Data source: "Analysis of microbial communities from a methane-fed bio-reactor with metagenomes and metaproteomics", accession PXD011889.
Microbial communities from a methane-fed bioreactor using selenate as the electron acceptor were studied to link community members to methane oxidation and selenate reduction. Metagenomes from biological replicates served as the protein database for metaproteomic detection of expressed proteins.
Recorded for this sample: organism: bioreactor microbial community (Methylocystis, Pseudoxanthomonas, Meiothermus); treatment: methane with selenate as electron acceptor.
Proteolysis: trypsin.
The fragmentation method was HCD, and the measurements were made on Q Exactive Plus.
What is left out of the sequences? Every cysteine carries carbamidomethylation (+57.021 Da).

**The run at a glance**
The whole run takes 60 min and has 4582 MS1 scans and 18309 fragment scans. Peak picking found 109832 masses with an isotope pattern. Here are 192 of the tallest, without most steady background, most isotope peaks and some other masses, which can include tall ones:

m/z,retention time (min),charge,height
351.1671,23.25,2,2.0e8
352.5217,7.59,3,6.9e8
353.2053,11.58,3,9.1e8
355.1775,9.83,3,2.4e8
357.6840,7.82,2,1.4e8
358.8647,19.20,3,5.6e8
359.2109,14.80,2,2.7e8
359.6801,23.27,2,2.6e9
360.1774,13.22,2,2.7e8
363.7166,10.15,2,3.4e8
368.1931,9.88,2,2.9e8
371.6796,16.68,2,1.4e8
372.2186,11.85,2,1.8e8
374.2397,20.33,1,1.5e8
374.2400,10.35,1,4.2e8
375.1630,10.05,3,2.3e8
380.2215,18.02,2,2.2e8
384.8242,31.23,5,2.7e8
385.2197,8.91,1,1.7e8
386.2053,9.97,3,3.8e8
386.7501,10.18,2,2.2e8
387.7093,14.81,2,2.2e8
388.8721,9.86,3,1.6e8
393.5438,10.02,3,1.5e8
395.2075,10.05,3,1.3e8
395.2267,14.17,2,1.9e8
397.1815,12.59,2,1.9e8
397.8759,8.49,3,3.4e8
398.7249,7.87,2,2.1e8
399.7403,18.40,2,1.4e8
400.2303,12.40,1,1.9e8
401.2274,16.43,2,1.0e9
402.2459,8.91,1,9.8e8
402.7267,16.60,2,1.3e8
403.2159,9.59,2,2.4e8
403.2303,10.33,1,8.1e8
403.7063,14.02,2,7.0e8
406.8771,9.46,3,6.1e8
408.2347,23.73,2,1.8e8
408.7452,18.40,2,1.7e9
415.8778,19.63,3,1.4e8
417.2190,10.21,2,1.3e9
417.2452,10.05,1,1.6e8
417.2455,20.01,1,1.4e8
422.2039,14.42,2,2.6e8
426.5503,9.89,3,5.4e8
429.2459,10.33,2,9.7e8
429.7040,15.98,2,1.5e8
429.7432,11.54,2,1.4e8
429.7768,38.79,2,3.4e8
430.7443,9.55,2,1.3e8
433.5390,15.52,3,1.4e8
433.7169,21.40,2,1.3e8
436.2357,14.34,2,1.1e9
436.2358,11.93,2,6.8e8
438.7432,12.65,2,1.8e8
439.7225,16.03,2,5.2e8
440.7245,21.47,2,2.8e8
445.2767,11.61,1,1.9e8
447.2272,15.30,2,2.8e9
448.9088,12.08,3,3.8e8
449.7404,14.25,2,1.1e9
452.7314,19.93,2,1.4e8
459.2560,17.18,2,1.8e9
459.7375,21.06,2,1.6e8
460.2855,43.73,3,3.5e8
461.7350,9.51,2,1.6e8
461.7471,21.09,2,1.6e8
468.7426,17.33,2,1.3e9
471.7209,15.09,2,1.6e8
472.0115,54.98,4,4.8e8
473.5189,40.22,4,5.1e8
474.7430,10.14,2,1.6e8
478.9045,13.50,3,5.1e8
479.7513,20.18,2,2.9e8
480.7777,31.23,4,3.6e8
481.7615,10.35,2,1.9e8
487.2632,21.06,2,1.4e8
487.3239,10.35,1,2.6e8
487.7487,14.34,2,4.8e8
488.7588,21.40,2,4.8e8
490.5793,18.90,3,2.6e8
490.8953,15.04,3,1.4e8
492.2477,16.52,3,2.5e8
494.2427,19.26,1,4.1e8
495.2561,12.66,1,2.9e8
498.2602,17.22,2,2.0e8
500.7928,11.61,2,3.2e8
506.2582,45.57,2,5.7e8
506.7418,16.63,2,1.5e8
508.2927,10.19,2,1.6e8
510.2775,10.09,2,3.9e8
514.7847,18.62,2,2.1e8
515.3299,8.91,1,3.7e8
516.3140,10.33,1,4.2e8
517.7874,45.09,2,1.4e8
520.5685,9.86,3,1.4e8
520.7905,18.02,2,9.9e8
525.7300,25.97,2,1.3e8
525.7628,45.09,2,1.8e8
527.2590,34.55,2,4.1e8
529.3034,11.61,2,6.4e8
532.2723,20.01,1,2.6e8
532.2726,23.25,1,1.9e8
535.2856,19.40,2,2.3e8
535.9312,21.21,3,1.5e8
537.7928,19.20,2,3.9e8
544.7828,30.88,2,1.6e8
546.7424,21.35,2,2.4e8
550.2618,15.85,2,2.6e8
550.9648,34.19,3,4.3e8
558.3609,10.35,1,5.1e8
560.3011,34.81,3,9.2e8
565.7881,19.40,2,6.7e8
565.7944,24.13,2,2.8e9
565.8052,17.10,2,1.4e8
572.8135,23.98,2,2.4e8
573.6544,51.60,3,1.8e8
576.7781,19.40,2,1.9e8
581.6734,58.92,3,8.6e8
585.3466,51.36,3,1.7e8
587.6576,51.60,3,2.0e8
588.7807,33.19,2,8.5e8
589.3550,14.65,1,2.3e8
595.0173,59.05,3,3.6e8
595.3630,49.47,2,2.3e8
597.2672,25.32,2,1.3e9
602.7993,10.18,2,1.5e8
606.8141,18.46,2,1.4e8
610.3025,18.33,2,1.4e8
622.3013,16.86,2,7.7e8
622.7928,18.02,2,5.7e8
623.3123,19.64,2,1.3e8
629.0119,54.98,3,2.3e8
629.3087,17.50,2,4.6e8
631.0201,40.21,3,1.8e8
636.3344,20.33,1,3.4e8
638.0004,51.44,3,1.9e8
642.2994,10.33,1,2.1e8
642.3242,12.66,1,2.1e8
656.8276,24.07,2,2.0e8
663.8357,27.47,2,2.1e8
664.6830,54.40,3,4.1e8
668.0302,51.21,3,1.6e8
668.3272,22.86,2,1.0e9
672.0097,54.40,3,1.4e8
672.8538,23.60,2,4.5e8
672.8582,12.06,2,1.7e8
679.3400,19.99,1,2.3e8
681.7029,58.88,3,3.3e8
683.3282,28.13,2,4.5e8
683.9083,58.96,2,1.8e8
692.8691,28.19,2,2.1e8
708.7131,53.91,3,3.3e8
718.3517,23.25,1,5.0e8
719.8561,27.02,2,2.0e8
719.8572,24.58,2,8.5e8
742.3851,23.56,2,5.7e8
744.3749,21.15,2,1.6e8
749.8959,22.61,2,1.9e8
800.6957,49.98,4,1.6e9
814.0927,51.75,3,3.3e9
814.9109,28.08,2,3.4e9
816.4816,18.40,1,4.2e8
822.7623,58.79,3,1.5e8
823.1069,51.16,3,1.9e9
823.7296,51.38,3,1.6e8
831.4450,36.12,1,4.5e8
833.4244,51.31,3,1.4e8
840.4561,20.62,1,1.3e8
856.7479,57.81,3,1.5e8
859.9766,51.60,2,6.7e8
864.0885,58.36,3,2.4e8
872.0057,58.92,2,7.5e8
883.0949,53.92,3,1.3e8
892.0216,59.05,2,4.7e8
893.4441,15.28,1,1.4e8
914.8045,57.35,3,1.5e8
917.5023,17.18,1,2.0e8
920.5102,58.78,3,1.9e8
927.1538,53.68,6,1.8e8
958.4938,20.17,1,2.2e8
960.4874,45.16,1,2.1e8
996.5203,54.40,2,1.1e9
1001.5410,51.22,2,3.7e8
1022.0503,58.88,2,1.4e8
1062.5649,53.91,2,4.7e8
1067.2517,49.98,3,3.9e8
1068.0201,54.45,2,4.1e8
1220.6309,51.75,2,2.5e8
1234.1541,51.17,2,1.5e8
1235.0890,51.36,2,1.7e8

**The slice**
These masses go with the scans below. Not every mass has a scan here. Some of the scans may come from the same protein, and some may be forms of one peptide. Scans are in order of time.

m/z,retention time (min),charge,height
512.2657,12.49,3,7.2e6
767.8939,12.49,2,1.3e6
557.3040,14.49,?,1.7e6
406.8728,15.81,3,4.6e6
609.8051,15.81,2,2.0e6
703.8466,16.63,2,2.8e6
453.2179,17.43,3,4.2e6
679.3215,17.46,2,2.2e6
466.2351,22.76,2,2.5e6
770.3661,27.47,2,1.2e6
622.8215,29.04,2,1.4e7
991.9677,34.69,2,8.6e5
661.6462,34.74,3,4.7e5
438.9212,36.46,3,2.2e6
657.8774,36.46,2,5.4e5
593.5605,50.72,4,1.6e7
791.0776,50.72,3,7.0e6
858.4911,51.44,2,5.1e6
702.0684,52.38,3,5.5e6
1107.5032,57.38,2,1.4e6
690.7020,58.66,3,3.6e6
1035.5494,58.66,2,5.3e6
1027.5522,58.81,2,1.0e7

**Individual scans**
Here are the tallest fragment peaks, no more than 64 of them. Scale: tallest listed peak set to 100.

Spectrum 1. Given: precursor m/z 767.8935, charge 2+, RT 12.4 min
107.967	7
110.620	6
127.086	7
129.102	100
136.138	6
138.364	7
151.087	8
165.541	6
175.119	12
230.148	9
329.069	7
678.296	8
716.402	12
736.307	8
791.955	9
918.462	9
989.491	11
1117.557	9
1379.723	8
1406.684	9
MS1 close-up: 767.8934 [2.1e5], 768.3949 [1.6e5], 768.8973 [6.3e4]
Peptide: KTTSGAASDIQQATR (near certain)
Protein: ATP-dependent zinc metalloprotease FtsH (ftsH, A0A3G8M756, Methylocystis rosea)
Peak identities: 716.402 y6 | 175.119 y1 | 989.491 y9 | 1117.557 y11 | 918.462 y8 | 1406.684 y14 | 230.148 b2

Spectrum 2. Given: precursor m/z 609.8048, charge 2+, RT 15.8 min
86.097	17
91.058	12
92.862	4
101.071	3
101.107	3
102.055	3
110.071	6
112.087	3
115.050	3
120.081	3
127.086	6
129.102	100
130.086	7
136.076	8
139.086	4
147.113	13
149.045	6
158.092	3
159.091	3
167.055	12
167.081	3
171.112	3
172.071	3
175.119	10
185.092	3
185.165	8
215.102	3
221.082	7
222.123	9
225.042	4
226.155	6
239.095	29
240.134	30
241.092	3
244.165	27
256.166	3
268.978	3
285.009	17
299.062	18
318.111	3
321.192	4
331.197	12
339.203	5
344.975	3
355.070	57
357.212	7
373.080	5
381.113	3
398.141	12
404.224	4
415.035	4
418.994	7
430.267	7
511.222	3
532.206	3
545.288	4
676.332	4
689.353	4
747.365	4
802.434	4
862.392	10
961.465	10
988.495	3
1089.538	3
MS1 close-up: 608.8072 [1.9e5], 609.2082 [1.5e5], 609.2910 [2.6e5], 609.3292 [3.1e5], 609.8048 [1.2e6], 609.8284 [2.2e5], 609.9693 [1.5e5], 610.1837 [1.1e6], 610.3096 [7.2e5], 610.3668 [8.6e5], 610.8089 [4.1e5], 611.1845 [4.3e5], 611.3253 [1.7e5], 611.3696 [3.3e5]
Peptide: EKVDAMDVSPK (near certain)
Protein: DNA-directed RNA polymerase subunit beta (rpoB, A0ABX6EIZ4, Methylocystis rosea)
Peak identities: 129.102 y1-H2O | 240.134 b2-H2O | 244.165 y2 | 147.113 y1 | 331.197 y3 | 862.392 y8 | 961.465 y9 | 430.267 y4 | 357.212 b3 | 130.086 y1-NH3 | 226.155 y2-H2O | 339.203 b3-H2O | 747.365 y7 | 545.288 y5 | 676.332 y6 | 102.055 a1 | 101.107 immonium K | 318.111 int(DAM)

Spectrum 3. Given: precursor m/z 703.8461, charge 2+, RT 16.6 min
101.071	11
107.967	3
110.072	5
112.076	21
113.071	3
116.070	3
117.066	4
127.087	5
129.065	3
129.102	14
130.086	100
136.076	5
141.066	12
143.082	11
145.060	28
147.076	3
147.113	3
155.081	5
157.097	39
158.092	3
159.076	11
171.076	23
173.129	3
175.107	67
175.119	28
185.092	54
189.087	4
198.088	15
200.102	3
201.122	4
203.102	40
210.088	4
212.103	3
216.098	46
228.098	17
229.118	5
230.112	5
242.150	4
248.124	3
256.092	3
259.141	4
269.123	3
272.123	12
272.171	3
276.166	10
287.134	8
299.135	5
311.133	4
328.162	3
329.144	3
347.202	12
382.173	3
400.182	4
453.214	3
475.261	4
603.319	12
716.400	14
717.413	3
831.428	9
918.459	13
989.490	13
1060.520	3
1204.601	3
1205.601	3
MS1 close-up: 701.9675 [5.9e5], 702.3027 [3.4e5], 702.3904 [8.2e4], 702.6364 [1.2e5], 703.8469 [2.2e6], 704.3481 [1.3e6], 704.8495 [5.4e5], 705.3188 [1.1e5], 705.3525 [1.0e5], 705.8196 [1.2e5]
Against scan 1, this peptide measures about 128.09 Da lighter. The peaks in common include scan 1's y1, y6, y8 and y9.
Peptide: TTSGAASDIQQATR (near certain)
Protein: ATP-dependent zinc metalloprotease FtsH (ftsH, A0A3G8M756, Methylocystis rosea)
Peak identities: 175.107 a2 | 185.092 b2-H2O | 216.098 int(SGA) | 203.102 b2 | 175.119 y1 | 198.088 int(SGA-H2O) | 716.400 y6 | 989.490 y9 | 918.459 y8 | 603.319 y5 | 272.123 b3-H2O | 347.202 y3 | 101.071 immonium Q | 276.166 y2 | 831.428 y7 | 287.134 int(SGAA) | 230.112 int(AAS) | 259.141 y2-NH3 | 400.182 b5-H2O | 475.261 y4 | 158.092 y1-NH3 | 1205.601 y12 M+1 | 329.144 b4-H2O | 200.102 int(GAA) | 212.103 int(AAS-H2O) | 1060.520 y10 | 328.162 int(QQA) | 1204.601 y12

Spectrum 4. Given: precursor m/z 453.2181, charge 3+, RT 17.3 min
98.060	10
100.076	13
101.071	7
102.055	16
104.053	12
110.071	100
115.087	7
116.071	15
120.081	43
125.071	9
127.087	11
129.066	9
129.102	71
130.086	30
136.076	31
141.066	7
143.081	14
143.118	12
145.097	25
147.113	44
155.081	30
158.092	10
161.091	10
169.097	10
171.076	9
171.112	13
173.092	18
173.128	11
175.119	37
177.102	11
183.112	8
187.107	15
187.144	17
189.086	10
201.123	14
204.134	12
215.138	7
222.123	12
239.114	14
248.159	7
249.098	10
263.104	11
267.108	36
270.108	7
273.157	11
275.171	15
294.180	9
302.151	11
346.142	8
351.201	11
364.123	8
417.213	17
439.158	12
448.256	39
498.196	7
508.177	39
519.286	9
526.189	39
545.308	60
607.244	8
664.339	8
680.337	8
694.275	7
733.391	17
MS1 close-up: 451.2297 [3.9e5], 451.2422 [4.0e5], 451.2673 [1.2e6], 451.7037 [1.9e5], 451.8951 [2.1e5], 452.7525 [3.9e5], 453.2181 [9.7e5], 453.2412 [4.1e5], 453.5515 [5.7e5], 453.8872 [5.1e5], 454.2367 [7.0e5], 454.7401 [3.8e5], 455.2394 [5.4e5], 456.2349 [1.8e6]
Peptide: HDDASVSTPPGFK (near certain)
Protein: 3-methylmercaptopropionyl-CoA dehydrogenase (EHO51_10630, A0A3G8M7I9, Methylocystis rosea)
Peak identities: 110.071 immonium H | 129.102 y1-H2O | 545.308 y5 | 147.113 y1 | 120.081 immonium F | 448.256 y4 | 508.177 b5-H2O | 526.189 b5 | 155.081 int(PG) | 130.086 y1-NH3 | 733.391 y7 | 187.107 int(SV) | 439.158 b4 | 273.157 y5^2 | 351.201 y3 | 127.087 int(PG-CO) | 302.151 int(PGF) | 169.097 int(SV-H2O) | 189.086 int(ST) | 161.091 int(ST-CO) | 294.180 y2 | 171.076 int(ST-H2O) | 607.244 b6-H2O | 694.275 b7-H2O | 498.196 a5

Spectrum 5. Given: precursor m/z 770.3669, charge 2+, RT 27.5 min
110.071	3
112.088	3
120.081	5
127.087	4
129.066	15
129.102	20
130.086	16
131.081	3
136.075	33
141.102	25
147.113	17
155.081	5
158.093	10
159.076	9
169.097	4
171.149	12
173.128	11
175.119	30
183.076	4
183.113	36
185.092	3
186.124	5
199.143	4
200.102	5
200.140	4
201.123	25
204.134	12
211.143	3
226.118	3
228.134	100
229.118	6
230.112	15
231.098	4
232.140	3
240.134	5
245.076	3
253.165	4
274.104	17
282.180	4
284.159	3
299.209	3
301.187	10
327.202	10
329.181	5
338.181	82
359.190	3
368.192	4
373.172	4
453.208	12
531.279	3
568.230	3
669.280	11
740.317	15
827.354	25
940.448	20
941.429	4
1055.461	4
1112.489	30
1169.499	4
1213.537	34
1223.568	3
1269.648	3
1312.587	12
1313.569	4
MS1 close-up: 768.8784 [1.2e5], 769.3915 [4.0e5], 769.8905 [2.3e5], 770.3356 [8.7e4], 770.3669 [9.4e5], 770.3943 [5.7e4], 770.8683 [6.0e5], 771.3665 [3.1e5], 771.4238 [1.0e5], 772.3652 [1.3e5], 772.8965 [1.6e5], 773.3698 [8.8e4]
Peptide: GAVVTGDLSATDDYR (near certain)
Protein: Polymer-forming cytoskeletal protein (LMG27198_29130, A0A9W6LSY1, Methylocystis echinoides)
Peak identities: 228.134 b3 | 338.181 y2 | 183.113 int(VT-H2O) | 1213.537 y11 | 136.075 immonium Y | 175.119 y1 | 1112.489 y10 | 201.123 int(VT) | 827.354 y7 | 940.448 y8 | 274.104 int(TGD) | 740.317 y6 | 129.066 b2 | 1312.587 y12 | 171.149 int(VV-CO) | 453.208 y3 | 173.128 int(VT-CO) | 669.280 y5 | 327.202 b4 | 158.093 y1-NH3 | 159.076 int(TG) | 229.118 int(DL) | 200.140 a3 | 199.143 int(VV) | 1055.461 y9 | 373.172 int(VTGD) | 299.209 a4 | 112.088 immonium R-NH3 | 568.230 y4 | 131.081 int(TG-CO)

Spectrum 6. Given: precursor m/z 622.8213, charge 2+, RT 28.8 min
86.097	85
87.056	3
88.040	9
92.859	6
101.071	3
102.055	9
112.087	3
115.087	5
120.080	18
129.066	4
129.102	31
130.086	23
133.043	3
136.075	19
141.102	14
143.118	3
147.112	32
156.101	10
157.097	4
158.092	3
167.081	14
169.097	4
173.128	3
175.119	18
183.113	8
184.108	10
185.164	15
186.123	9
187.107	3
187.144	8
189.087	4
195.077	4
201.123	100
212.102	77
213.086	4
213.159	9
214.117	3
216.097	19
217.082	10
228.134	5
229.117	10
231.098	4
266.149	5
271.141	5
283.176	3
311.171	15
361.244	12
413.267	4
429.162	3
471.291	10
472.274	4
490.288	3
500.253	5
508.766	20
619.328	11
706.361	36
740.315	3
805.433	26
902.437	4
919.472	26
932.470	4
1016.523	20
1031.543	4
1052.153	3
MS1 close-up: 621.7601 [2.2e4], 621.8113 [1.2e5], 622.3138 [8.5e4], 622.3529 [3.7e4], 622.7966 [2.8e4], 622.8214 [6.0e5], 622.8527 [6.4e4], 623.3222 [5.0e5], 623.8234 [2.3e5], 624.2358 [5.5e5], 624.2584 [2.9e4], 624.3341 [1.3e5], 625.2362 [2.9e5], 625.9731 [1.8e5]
Peptide: DIPNVSEETLK (near certain)
Protein: DNA-directed RNA polymerase subunit beta (rpoB, A0ABX6EIZ4, Methylocystis rosea)
Peak identities: 201.123 a2 | 86.097 immonium L/I | 212.102 int(PN) | 706.361 y6 | 147.112 y1 | 129.102 y1-H2O | 805.433 y7 | 919.472 y8 | 130.086 y1-NH3 | 508.766 y9^2 | 1016.523 y9 | 311.171 int(PNV) | 361.244 y3 | 619.328 y5 | 184.108 int(PN-CO) | 229.117 b2 | 217.082 int(SE) | 186.123 int(NV-CO) | 102.055 immonium E | 88.040 a1 | 500.253 y9-NH3^2 | 213.086 int(ET-H2O) | 169.097 int(VS-H2O) | 472.274 y4-H2O | 231.098 int(ET) | 902.437 y8-NH3 | 189.087 int(SE-CO) | 490.288 y4 | 214.117 int(NV) | 187.107 int(VS) | 87.056 immonium N

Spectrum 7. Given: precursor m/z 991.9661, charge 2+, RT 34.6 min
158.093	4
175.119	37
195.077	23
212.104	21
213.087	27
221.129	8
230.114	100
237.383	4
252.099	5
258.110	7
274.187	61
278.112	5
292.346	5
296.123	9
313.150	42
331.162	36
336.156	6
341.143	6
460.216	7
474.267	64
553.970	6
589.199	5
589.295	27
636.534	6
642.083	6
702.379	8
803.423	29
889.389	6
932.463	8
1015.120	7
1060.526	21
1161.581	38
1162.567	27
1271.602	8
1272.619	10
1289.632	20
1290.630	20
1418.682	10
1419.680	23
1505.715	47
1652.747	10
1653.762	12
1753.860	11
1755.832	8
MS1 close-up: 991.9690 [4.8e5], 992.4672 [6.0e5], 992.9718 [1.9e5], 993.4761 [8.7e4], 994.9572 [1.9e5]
Peptide: TQTFSEQTQETIDAEVR (near certain)
Protein: ATP-dependent zinc metalloprotease FtsH (ftsH, A0A3G8M756, Methylocystis rosea)
Peak identities: 230.114 b2 | 474.267 y4 | 274.187 y2 | 1505.715 y13 | 313.150 b3-H2O | 1161.581 y10 | 175.119 y1 | 331.162 b3 | 803.423 y7 | 589.295 y5 | 213.087 b2-NH3 | 1060.526 y9 | 212.104 b2-H2O | 1290.630 y11 M+1 | 1289.632 y11 | 1272.619 y11-NH3 | 1418.682 y12 | 932.463 y8 | 702.379 y6 | 460.216 b4-H2O | 258.110 int(EQ) | 336.156 int(TFS) | 158.093 y1-NH3

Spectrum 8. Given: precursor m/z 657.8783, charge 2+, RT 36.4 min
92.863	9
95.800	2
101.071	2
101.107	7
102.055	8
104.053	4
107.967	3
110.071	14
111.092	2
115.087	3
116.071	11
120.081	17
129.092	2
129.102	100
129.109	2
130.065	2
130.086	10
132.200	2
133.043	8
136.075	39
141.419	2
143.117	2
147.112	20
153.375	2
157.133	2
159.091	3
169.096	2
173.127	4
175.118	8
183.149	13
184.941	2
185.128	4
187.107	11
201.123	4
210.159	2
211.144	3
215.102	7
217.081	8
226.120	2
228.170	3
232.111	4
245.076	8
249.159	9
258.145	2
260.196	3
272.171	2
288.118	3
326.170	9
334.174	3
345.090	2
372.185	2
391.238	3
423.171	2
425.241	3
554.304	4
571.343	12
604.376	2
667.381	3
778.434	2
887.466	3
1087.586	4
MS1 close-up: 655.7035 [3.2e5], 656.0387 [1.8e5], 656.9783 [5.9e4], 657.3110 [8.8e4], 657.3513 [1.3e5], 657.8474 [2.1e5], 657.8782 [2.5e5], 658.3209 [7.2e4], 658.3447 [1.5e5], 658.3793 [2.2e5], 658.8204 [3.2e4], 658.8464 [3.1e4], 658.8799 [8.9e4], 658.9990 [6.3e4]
Peptide: KVTVGYIYMLK (near certain)
Protein: DNA-directed RNA polymerase subunit beta (rpoB, A0ABX6EIZ4, Methylocystis rosea)
Peak identities: 129.102 y1-H2O | 136.075 immonium Y | 147.112 y1 | 130.086 y1-NH3 | 101.107 a1 | 1087.586 y9 | 554.304 y4 | 104.053 immonium M | 887.466 y7 | 260.196 y2 | 334.174 int(GYI) | 391.238 y3 | 667.381 y5 | 211.144 b2-NH3 | 228.170 b2 | 210.159 b2-H2O | 258.145 int(TVG)

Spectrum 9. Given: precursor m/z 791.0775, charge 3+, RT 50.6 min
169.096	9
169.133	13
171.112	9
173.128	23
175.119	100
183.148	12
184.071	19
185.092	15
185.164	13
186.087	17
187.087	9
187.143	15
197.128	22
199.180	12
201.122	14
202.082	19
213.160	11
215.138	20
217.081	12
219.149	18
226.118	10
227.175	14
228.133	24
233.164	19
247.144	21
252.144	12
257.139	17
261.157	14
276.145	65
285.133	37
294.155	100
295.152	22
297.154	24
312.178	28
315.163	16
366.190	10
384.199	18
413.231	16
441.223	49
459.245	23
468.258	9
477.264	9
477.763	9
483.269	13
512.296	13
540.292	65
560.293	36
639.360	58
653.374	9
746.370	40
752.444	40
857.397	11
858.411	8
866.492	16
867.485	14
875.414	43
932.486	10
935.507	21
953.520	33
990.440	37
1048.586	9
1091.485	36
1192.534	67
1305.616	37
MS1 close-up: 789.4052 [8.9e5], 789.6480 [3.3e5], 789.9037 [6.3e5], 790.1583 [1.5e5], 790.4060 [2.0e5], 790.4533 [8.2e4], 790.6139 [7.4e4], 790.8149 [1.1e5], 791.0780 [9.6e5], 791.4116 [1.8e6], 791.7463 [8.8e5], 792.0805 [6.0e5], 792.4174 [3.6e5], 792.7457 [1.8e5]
Peptide: GVHFVVLNSILTTDEWTFHR (near certain)
Protein: Serine/threonine protein phosphatase (EHO51_08630, A0A3G8M474, Methylocystis rosea)
Peak identities: 294.155 b3 | 175.119 y1 | 1192.534 y9 | 540.292 b5 | 276.145 b3-H2O | 639.360 b6 | 441.223 b4 | 875.414 y6 | 752.444 b7 | 746.370 y5 | 1305.616 y10 | 990.440 y7 | 285.133 int(HF) | 560.293 y4 | 1091.485 y8 | 953.520 b9 | 312.178 y2 | 228.133 int(LN) | 297.154 int(LNS-H2O) | 459.245 y3 | 173.128 int(SI-CO) | 197.128 int(LT-H2O) | 295.152 y2-NH3 | 935.507 b9-H2O | 247.144 int(FV) | 215.138 int(LT) | 202.082 int(NS) | 184.071 int(NS-H2O) | 384.199 int(VHF) | 219.149 int(FV-CO) | 257.139 int(HF-CO) | 315.163 int(LNS) | 866.492 b8 | 413.231 a4 | 187.143 int(LT-CO) | 227.175 int(IL) | 201.122 int(SI) | 483.269 int(VHFV) | 185.164 int(VL-CO) | 512.296 a5 | 199.180 int(IL-CO) | 217.081 int(TD) | 213.160 int(VL) | 857.397 y6-H2O | 477.763 b9^2 M+1 | 477.264 b9^2 | 1048.586 b10-H2O | 468.258 b9-H2O^2

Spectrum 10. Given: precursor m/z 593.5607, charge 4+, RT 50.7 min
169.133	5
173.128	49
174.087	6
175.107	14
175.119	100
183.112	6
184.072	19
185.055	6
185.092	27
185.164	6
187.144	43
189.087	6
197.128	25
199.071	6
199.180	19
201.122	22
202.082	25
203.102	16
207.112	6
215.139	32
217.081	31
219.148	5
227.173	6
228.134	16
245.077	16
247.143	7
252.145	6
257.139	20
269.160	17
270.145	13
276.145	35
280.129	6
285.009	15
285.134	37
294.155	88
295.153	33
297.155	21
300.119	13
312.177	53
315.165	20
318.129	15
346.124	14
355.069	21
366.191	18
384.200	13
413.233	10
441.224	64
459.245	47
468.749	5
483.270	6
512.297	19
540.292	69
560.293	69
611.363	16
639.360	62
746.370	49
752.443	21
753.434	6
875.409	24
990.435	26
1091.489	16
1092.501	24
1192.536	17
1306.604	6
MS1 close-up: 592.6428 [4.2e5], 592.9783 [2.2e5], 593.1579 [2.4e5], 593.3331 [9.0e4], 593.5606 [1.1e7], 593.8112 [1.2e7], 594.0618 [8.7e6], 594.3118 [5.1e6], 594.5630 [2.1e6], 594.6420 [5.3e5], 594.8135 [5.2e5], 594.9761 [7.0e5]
Same neutral mass as scan 9, at another charge and at about the same time. The peaks in common include scan 9's y2, y3, y4, y5, y6, y7, y8 and y9.
Peptide: GVHFVVLNSILTTDEWTFHR (near certain)
Protein: Serine/threonine protein phosphatase (EHO51_08630, A0A3G8M474, Methylocystis rosea)
Peak identities: 175.119 y1 | 294.155 b3 | 560.293 y4 | 540.292 b5 | 441.224 b4 | 639.360 b6 | 312.177 y2 | 173.128 int(SI-CO) | 746.370 y5 | 459.245 y3 | 187.144 int(LT-CO) | 285.134 int(HF) | 276.145 b3-H2O | 295.153 y2-NH3 | 215.139 int(LT) | 217.081 int(TD) | 185.092 int(TT-H2O) | 990.435 y7 | 202.082 int(NS) | 197.128 int(LT-H2O) | 875.409 y6 | 201.122 int(SI) | 752.443 b7 | 297.155 int(LNS-H2O) | 315.165 int(LNS) | 257.139 int(HF-CO) | 184.072 int(NS-H2O) | 199.180 int(IL-CO) | 512.297 a5 | 1192.536 y9 | 203.102 int(TT) | 611.363 a6 | 1091.489 y8 | 228.134 int(LN) | 245.077 int(DE) | 318.129 int(TTD) | 346.124 int(TDE) | 175.107 int(TT-CO) | 300.119 int(TTD-H2O) | 384.200 int(VHF) | 247.143 int(FV) | 189.087 int(TD-CO) | 174.087 int(NS-CO) | 483.270 int(VHFV) | 227.173 int(IL) | 183.112 int(SI-H2O) | 199.071 int(TD-H2O) | 219.148 int(FV-CO) | 468.749 b9-NH3^2

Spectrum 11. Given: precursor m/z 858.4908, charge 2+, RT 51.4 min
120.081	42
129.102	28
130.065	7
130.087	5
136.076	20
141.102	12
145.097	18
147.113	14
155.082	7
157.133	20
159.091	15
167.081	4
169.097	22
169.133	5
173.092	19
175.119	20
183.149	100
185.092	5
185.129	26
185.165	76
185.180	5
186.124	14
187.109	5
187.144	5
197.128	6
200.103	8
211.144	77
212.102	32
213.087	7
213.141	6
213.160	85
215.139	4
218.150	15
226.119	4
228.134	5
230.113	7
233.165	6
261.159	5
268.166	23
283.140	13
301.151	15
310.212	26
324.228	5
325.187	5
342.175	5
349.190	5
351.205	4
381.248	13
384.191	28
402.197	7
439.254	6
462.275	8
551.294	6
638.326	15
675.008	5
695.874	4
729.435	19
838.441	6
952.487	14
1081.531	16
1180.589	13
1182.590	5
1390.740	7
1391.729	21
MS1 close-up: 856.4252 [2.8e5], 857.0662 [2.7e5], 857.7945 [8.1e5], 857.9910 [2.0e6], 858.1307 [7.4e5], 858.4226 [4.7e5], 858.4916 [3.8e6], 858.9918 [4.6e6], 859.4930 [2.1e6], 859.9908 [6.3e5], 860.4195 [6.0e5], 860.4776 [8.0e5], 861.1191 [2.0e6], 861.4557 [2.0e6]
Peptide: VLLPIVENSISASAFR (near certain)
Protein: Leucyl aminopeptidase family protein (EHO51_04565, A0A3G8M268, Methylocystis rosea)
Peak identities: 213.160 b2 | 185.165 a2 | 120.081 immonium F | 212.102 int(ASA-H2O) | 310.212 int(PIV) | 175.119 y1 | 1081.531 y10 | 638.326 y6 | 952.487 y9 | 1180.589 y11 | 1390.740 y13 | 230.113 int(ASA) | 402.197 int(NSIS) | 551.294 y5 | 838.441 y8 | 439.254 int(PIVE) | 324.228 int(LLP) | 695.874 y13^2

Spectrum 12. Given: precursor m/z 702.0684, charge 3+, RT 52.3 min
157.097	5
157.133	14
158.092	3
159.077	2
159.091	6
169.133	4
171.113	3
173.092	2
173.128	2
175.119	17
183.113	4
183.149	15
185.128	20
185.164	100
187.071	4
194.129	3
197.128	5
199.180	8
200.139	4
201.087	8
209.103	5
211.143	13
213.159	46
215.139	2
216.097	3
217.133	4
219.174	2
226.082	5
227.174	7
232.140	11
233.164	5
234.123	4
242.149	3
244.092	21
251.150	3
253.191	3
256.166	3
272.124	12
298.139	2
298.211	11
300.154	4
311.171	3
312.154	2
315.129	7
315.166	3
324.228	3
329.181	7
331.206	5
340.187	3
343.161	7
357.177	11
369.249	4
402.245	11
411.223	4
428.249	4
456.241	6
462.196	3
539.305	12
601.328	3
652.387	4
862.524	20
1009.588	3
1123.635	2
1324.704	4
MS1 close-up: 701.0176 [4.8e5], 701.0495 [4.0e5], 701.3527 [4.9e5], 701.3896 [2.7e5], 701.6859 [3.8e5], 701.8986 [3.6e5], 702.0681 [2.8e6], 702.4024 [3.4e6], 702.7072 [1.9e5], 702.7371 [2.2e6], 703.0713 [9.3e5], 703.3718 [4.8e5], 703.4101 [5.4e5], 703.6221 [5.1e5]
Peptide: VIVGDALLAENFPLIHAVGR (near certain)
Protein: Leucyl aminopeptidase family protein (EHO51_04565, A0A3G8M268, Methylocystis rosea)
Peak identities: 185.164 a2 | 213.159 b2 | 244.092 int(EN) | 185.128 int(AL) | 862.524 y8 | 175.119 y1 | 183.149 int(PL-CO) | 157.133 int(AL-CO) | 211.143 int(PL) | 539.305 y5 | 272.124 int(VGD) | 232.140 y2 | 298.211 int(ALL) | 357.177 int(GDAL) | 402.245 y4 | 199.180 int(LL-CO) | 201.087 int(AE) | 343.161 int(VGDA) | 227.174 int(LL) | 315.129 int(AEN) | 331.206 y3 | 226.082 int(EN-H2O) | 157.097 int(VG) | 209.103 int(HA) | 300.154 int(DAL) | 187.071 int(DA) | 652.387 y6 | 369.249 b4 | 171.113 int(AV) | 251.150 int(IH) | 1009.588 y9 | 216.097 int(EN-CO) | 462.196 int(AENF) | 158.092 y1-NH3 | 324.228 int(PLI) | 159.077 int(DA-CO) | 1123.635 y10 | 173.092 int(AE-CO)

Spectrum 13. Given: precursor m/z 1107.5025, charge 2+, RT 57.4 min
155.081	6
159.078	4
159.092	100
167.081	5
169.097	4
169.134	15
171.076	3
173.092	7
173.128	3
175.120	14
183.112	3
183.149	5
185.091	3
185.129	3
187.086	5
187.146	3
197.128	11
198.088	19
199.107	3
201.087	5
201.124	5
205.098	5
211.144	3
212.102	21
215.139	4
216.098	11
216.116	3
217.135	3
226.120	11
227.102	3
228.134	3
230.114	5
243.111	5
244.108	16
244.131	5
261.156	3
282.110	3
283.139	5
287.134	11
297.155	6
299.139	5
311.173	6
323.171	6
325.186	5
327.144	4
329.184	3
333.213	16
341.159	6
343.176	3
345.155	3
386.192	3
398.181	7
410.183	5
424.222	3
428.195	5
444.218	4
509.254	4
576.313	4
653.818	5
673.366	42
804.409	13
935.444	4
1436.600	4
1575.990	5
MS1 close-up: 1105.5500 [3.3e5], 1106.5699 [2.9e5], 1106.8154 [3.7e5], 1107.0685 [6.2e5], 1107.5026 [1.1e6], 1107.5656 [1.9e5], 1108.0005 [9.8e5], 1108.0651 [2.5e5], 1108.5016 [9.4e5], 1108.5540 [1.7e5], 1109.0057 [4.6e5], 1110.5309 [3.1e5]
Peptide: no reliable match

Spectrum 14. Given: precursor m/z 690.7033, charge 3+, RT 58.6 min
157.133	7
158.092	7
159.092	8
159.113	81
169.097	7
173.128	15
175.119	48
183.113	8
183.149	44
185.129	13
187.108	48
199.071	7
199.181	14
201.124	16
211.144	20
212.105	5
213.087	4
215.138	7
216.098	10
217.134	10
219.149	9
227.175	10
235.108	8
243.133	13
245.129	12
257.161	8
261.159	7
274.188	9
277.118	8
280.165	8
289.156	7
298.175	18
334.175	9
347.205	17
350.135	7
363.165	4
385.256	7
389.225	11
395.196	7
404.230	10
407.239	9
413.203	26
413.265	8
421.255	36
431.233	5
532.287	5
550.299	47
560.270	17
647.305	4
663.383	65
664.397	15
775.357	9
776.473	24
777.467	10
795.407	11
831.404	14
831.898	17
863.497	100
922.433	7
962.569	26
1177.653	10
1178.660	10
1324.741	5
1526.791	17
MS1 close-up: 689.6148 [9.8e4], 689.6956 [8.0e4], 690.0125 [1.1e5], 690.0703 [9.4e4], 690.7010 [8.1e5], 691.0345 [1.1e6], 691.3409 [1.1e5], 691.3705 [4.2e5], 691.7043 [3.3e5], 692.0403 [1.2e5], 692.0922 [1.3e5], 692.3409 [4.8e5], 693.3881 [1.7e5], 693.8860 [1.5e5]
Peptide: SVFPISDFSQVSLLEFVR (near certain)
Protein: DNA-directed RNA polymerase subunit beta (rpoB, A0ABX6EIZ4, Methylocystis rosea)
Peak identities: 863.497 y7 | 159.113 a2 | 663.383 y5 | 187.108 b2 | 175.119 y1 | 550.299 y4 | 183.149 int(PI-CO) | 421.255 y3 | 962.569 y8 | 413.203 int(PISD) | 776.473 y6 | 211.144 int(PI) | 298.175 int(PIS) | 560.270 int(PISDF) | 1526.791 y13 | 201.124 int(IS) | 173.128 int(IS-CO) | 199.181 int(LL-CO) | 243.133 int(LE) | 245.129 int(FP) | 217.134 int(FP-CO) | 1178.660 y10 M+1 | 1177.653 y10 | 216.098 int(SQ) | 227.175 int(LL) | 404.230 y3-NH3 | 334.175 b3 | 274.188 y2 | 257.161 y2-NH3 | 280.165 int(PIS-H2O) | 183.113 int(IS-H2O) | 277.118 int(EF) | 235.108 int(FS) | 350.135 int(SDF) | 158.092 y1-NH3 | 169.097 b2-H2O | 215.138 int(LE-CO) | 1324.741 y11 | 431.233 b4 | 532.287 y4-H2O | 363.165 int(FSQ) | 647.305 int(PISDFS)

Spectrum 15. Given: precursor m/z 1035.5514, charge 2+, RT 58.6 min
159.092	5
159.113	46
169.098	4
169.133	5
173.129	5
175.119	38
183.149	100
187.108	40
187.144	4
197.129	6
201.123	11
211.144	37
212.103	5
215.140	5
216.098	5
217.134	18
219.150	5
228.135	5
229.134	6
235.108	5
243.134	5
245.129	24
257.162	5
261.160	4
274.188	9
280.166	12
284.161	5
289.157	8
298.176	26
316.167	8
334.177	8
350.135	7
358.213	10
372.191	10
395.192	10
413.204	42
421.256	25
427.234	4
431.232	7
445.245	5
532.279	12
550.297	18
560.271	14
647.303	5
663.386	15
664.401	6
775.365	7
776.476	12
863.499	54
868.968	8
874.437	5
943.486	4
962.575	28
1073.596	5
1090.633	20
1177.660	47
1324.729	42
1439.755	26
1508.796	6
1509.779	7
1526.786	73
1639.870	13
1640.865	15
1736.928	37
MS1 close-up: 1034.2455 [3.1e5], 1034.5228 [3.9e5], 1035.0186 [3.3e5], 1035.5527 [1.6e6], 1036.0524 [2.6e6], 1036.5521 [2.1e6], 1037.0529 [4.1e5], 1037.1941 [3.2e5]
Same neutral mass as scan 14, at another charge and at about the same time. The peaks in common include that scan's y3, y4, y5, y7, y8, y10, y11 and y13.
Peptide: SVFPISDFSQVSLLEFVR (near certain)
Protein: DNA-directed RNA polymerase subunit beta (rpoB, A0ABX6EIZ4, Methylocystis rosea)
Peak identities: 183.149 int(PI-CO) | 1526.786 y13 | 863.499 y7 | 1177.660 y10 | 159.113 a2 | 413.204 int(PISD) | 1324.729 y11 | 187.108 b2 | 175.119 y1 | 1736.928 y15 | 211.144 int(PI) | 962.575 y8 | 298.176 int(PIS) | 1439.755 y12 | 421.256 y3 | 245.129 int(FP) | 1090.633 y9 | 217.134 int(FP-CO) | 550.297 y4 | 663.386 y5 | 1640.865 y14 M+1 | 560.271 int(PISDF) | 1639.870 y14 | 280.166 int(PIS-H2O) | 201.123 int(IS) | 358.213 int(FPI) | 274.188 y2 | 334.177 b3 | 316.167 b3-H2O | 868.968 y15^2 | 431.232 b4 | 350.135 int(SDF) | 215.140 int(LE-CO) | 243.134 int(LE) | 257.162 y2-NH3 | 647.303 int(PISDFS) | 235.108 int(FS) | 173.129 int(IS-CO) | 216.098 int(SQ) | 445.245 int(FPIS) | 228.135 int(QV) | 1073.596 y9-NH3 | 169.098 b2-H2O

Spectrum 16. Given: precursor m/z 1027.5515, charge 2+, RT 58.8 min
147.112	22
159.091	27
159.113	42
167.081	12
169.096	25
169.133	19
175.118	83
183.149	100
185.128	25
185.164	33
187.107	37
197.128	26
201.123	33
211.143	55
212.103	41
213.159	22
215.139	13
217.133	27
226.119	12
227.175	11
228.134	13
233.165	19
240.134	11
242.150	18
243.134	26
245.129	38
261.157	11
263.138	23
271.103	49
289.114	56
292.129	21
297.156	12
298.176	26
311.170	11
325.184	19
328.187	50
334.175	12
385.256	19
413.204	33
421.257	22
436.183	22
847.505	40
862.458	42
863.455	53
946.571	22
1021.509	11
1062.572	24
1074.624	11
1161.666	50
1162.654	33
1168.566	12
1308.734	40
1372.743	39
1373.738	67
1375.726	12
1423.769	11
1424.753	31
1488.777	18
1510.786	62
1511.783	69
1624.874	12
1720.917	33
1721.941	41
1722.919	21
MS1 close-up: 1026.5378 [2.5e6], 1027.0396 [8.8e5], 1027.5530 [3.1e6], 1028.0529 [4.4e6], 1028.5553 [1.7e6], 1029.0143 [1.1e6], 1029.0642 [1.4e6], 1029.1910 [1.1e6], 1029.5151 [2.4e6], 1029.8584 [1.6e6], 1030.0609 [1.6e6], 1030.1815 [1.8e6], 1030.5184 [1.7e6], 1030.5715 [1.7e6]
Peptide: SVFPISDFSQVALLEFVR (near certain)
Protein: a variant or close relative of DNA-directed RNA polymerase subunit beta (rpoB, A0ABX6EIZ4, Methylocystis rosea)
Peak identities: 175.118 y1 | 1511.783 y13 M+1 | 1510.786 y13 | 1161.666 y10 | 159.113 a2 | 847.505 y7 | 1308.734 y11 | 187.107 b2 | 1720.917 y15 | 413.204 int(PISD) | 298.176 int(PIS) | 169.096 b2-H2O | 421.257 y3 | 946.571 y8 | 334.175 b3 | 1074.624 y9 | 1423.769 y12

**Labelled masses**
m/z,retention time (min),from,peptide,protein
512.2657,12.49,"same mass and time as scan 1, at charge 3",KTTSGAASDIQQATR,ftsH
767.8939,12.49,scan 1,KTTSGAASDIQQATR,ftsH
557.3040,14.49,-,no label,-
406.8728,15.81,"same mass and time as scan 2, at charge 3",EKVDAMDVSPK,rpoB
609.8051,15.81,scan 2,EKVDAMDVSPK,rpoB
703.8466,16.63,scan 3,TTSGAASDIQQATR,ftsH
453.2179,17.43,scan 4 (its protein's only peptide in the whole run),HDDASVSTPPGFK,3-methylmercaptopropionyl-CoA dehydrogenase (A0A3G8M7I9) (rests on one peptide)
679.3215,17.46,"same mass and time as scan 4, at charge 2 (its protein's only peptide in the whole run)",HDDASVSTPPGFK,3-methylmercaptopropionyl-CoA dehydrogenase (A0A3G8M7I9) (rests on one peptide)
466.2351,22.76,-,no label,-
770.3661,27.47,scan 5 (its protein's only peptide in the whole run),GAVVTGDLSATDDYR,Polymer-forming cytoskeletal protein (A0A9W6LSY1) (rests on one peptide)
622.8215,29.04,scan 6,DIPNVSEETLK,rpoB
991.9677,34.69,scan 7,TQTFSEQTQETIDAEVR,ftsH
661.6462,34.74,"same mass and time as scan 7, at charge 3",TQTFSEQTQETIDAEVR,ftsH
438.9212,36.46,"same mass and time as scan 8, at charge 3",KVTVGYIYMLK,rpoB
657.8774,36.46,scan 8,KVTVGYIYMLK,rpoB
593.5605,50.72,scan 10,GVHFVVLNSILTTDEWTFHR,Serine/threonine protein phosphatase (A0A3G8M474)
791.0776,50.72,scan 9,GVHFVVLNSILTTDEWTFHR,Serine/threonine protein phosphatase (A0A3G8M474)
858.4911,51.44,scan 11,VLLPIVENSISASAFR,Leucyl aminopeptidase family protein (A0A3G8M268)
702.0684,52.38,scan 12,VIVGDALLAENFPLIHAVGR,Leucyl aminopeptidase family protein (A0A3G8M268)
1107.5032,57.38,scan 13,no label,-
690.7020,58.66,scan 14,SVFPISDFSQVSLLEFVR,rpoB
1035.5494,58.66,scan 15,SVFPISDFSQVSLLEFVR,rpoB
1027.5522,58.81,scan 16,SVFPISDFSQVALLEFVR,a variant or close relative of rpoB

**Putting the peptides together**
- Scans 1, 3 and 7: 3 peptides of ATP-dependent zinc metalloprotease FtsH (ftsH, A0A3G8M756, Methylocystis rosea). These scans cover residues 488-502 and 538-554 of its 637 residues.
- Scans 2, 6, 8, 14, 15 and 16: 5 peptides of DNA-directed RNA polymerase subunit beta (rpoB, A0ABX6EIZ4, Methylocystis rosea) or of its close relatives.
- Scans 11 and 12: 2 peptides of Leucyl aminopeptidase family protein (EHO51_04565, A0A3G8M268, Methylocystis rosea). These scans cover residues 179-198 and 272-287 of its 462 residues.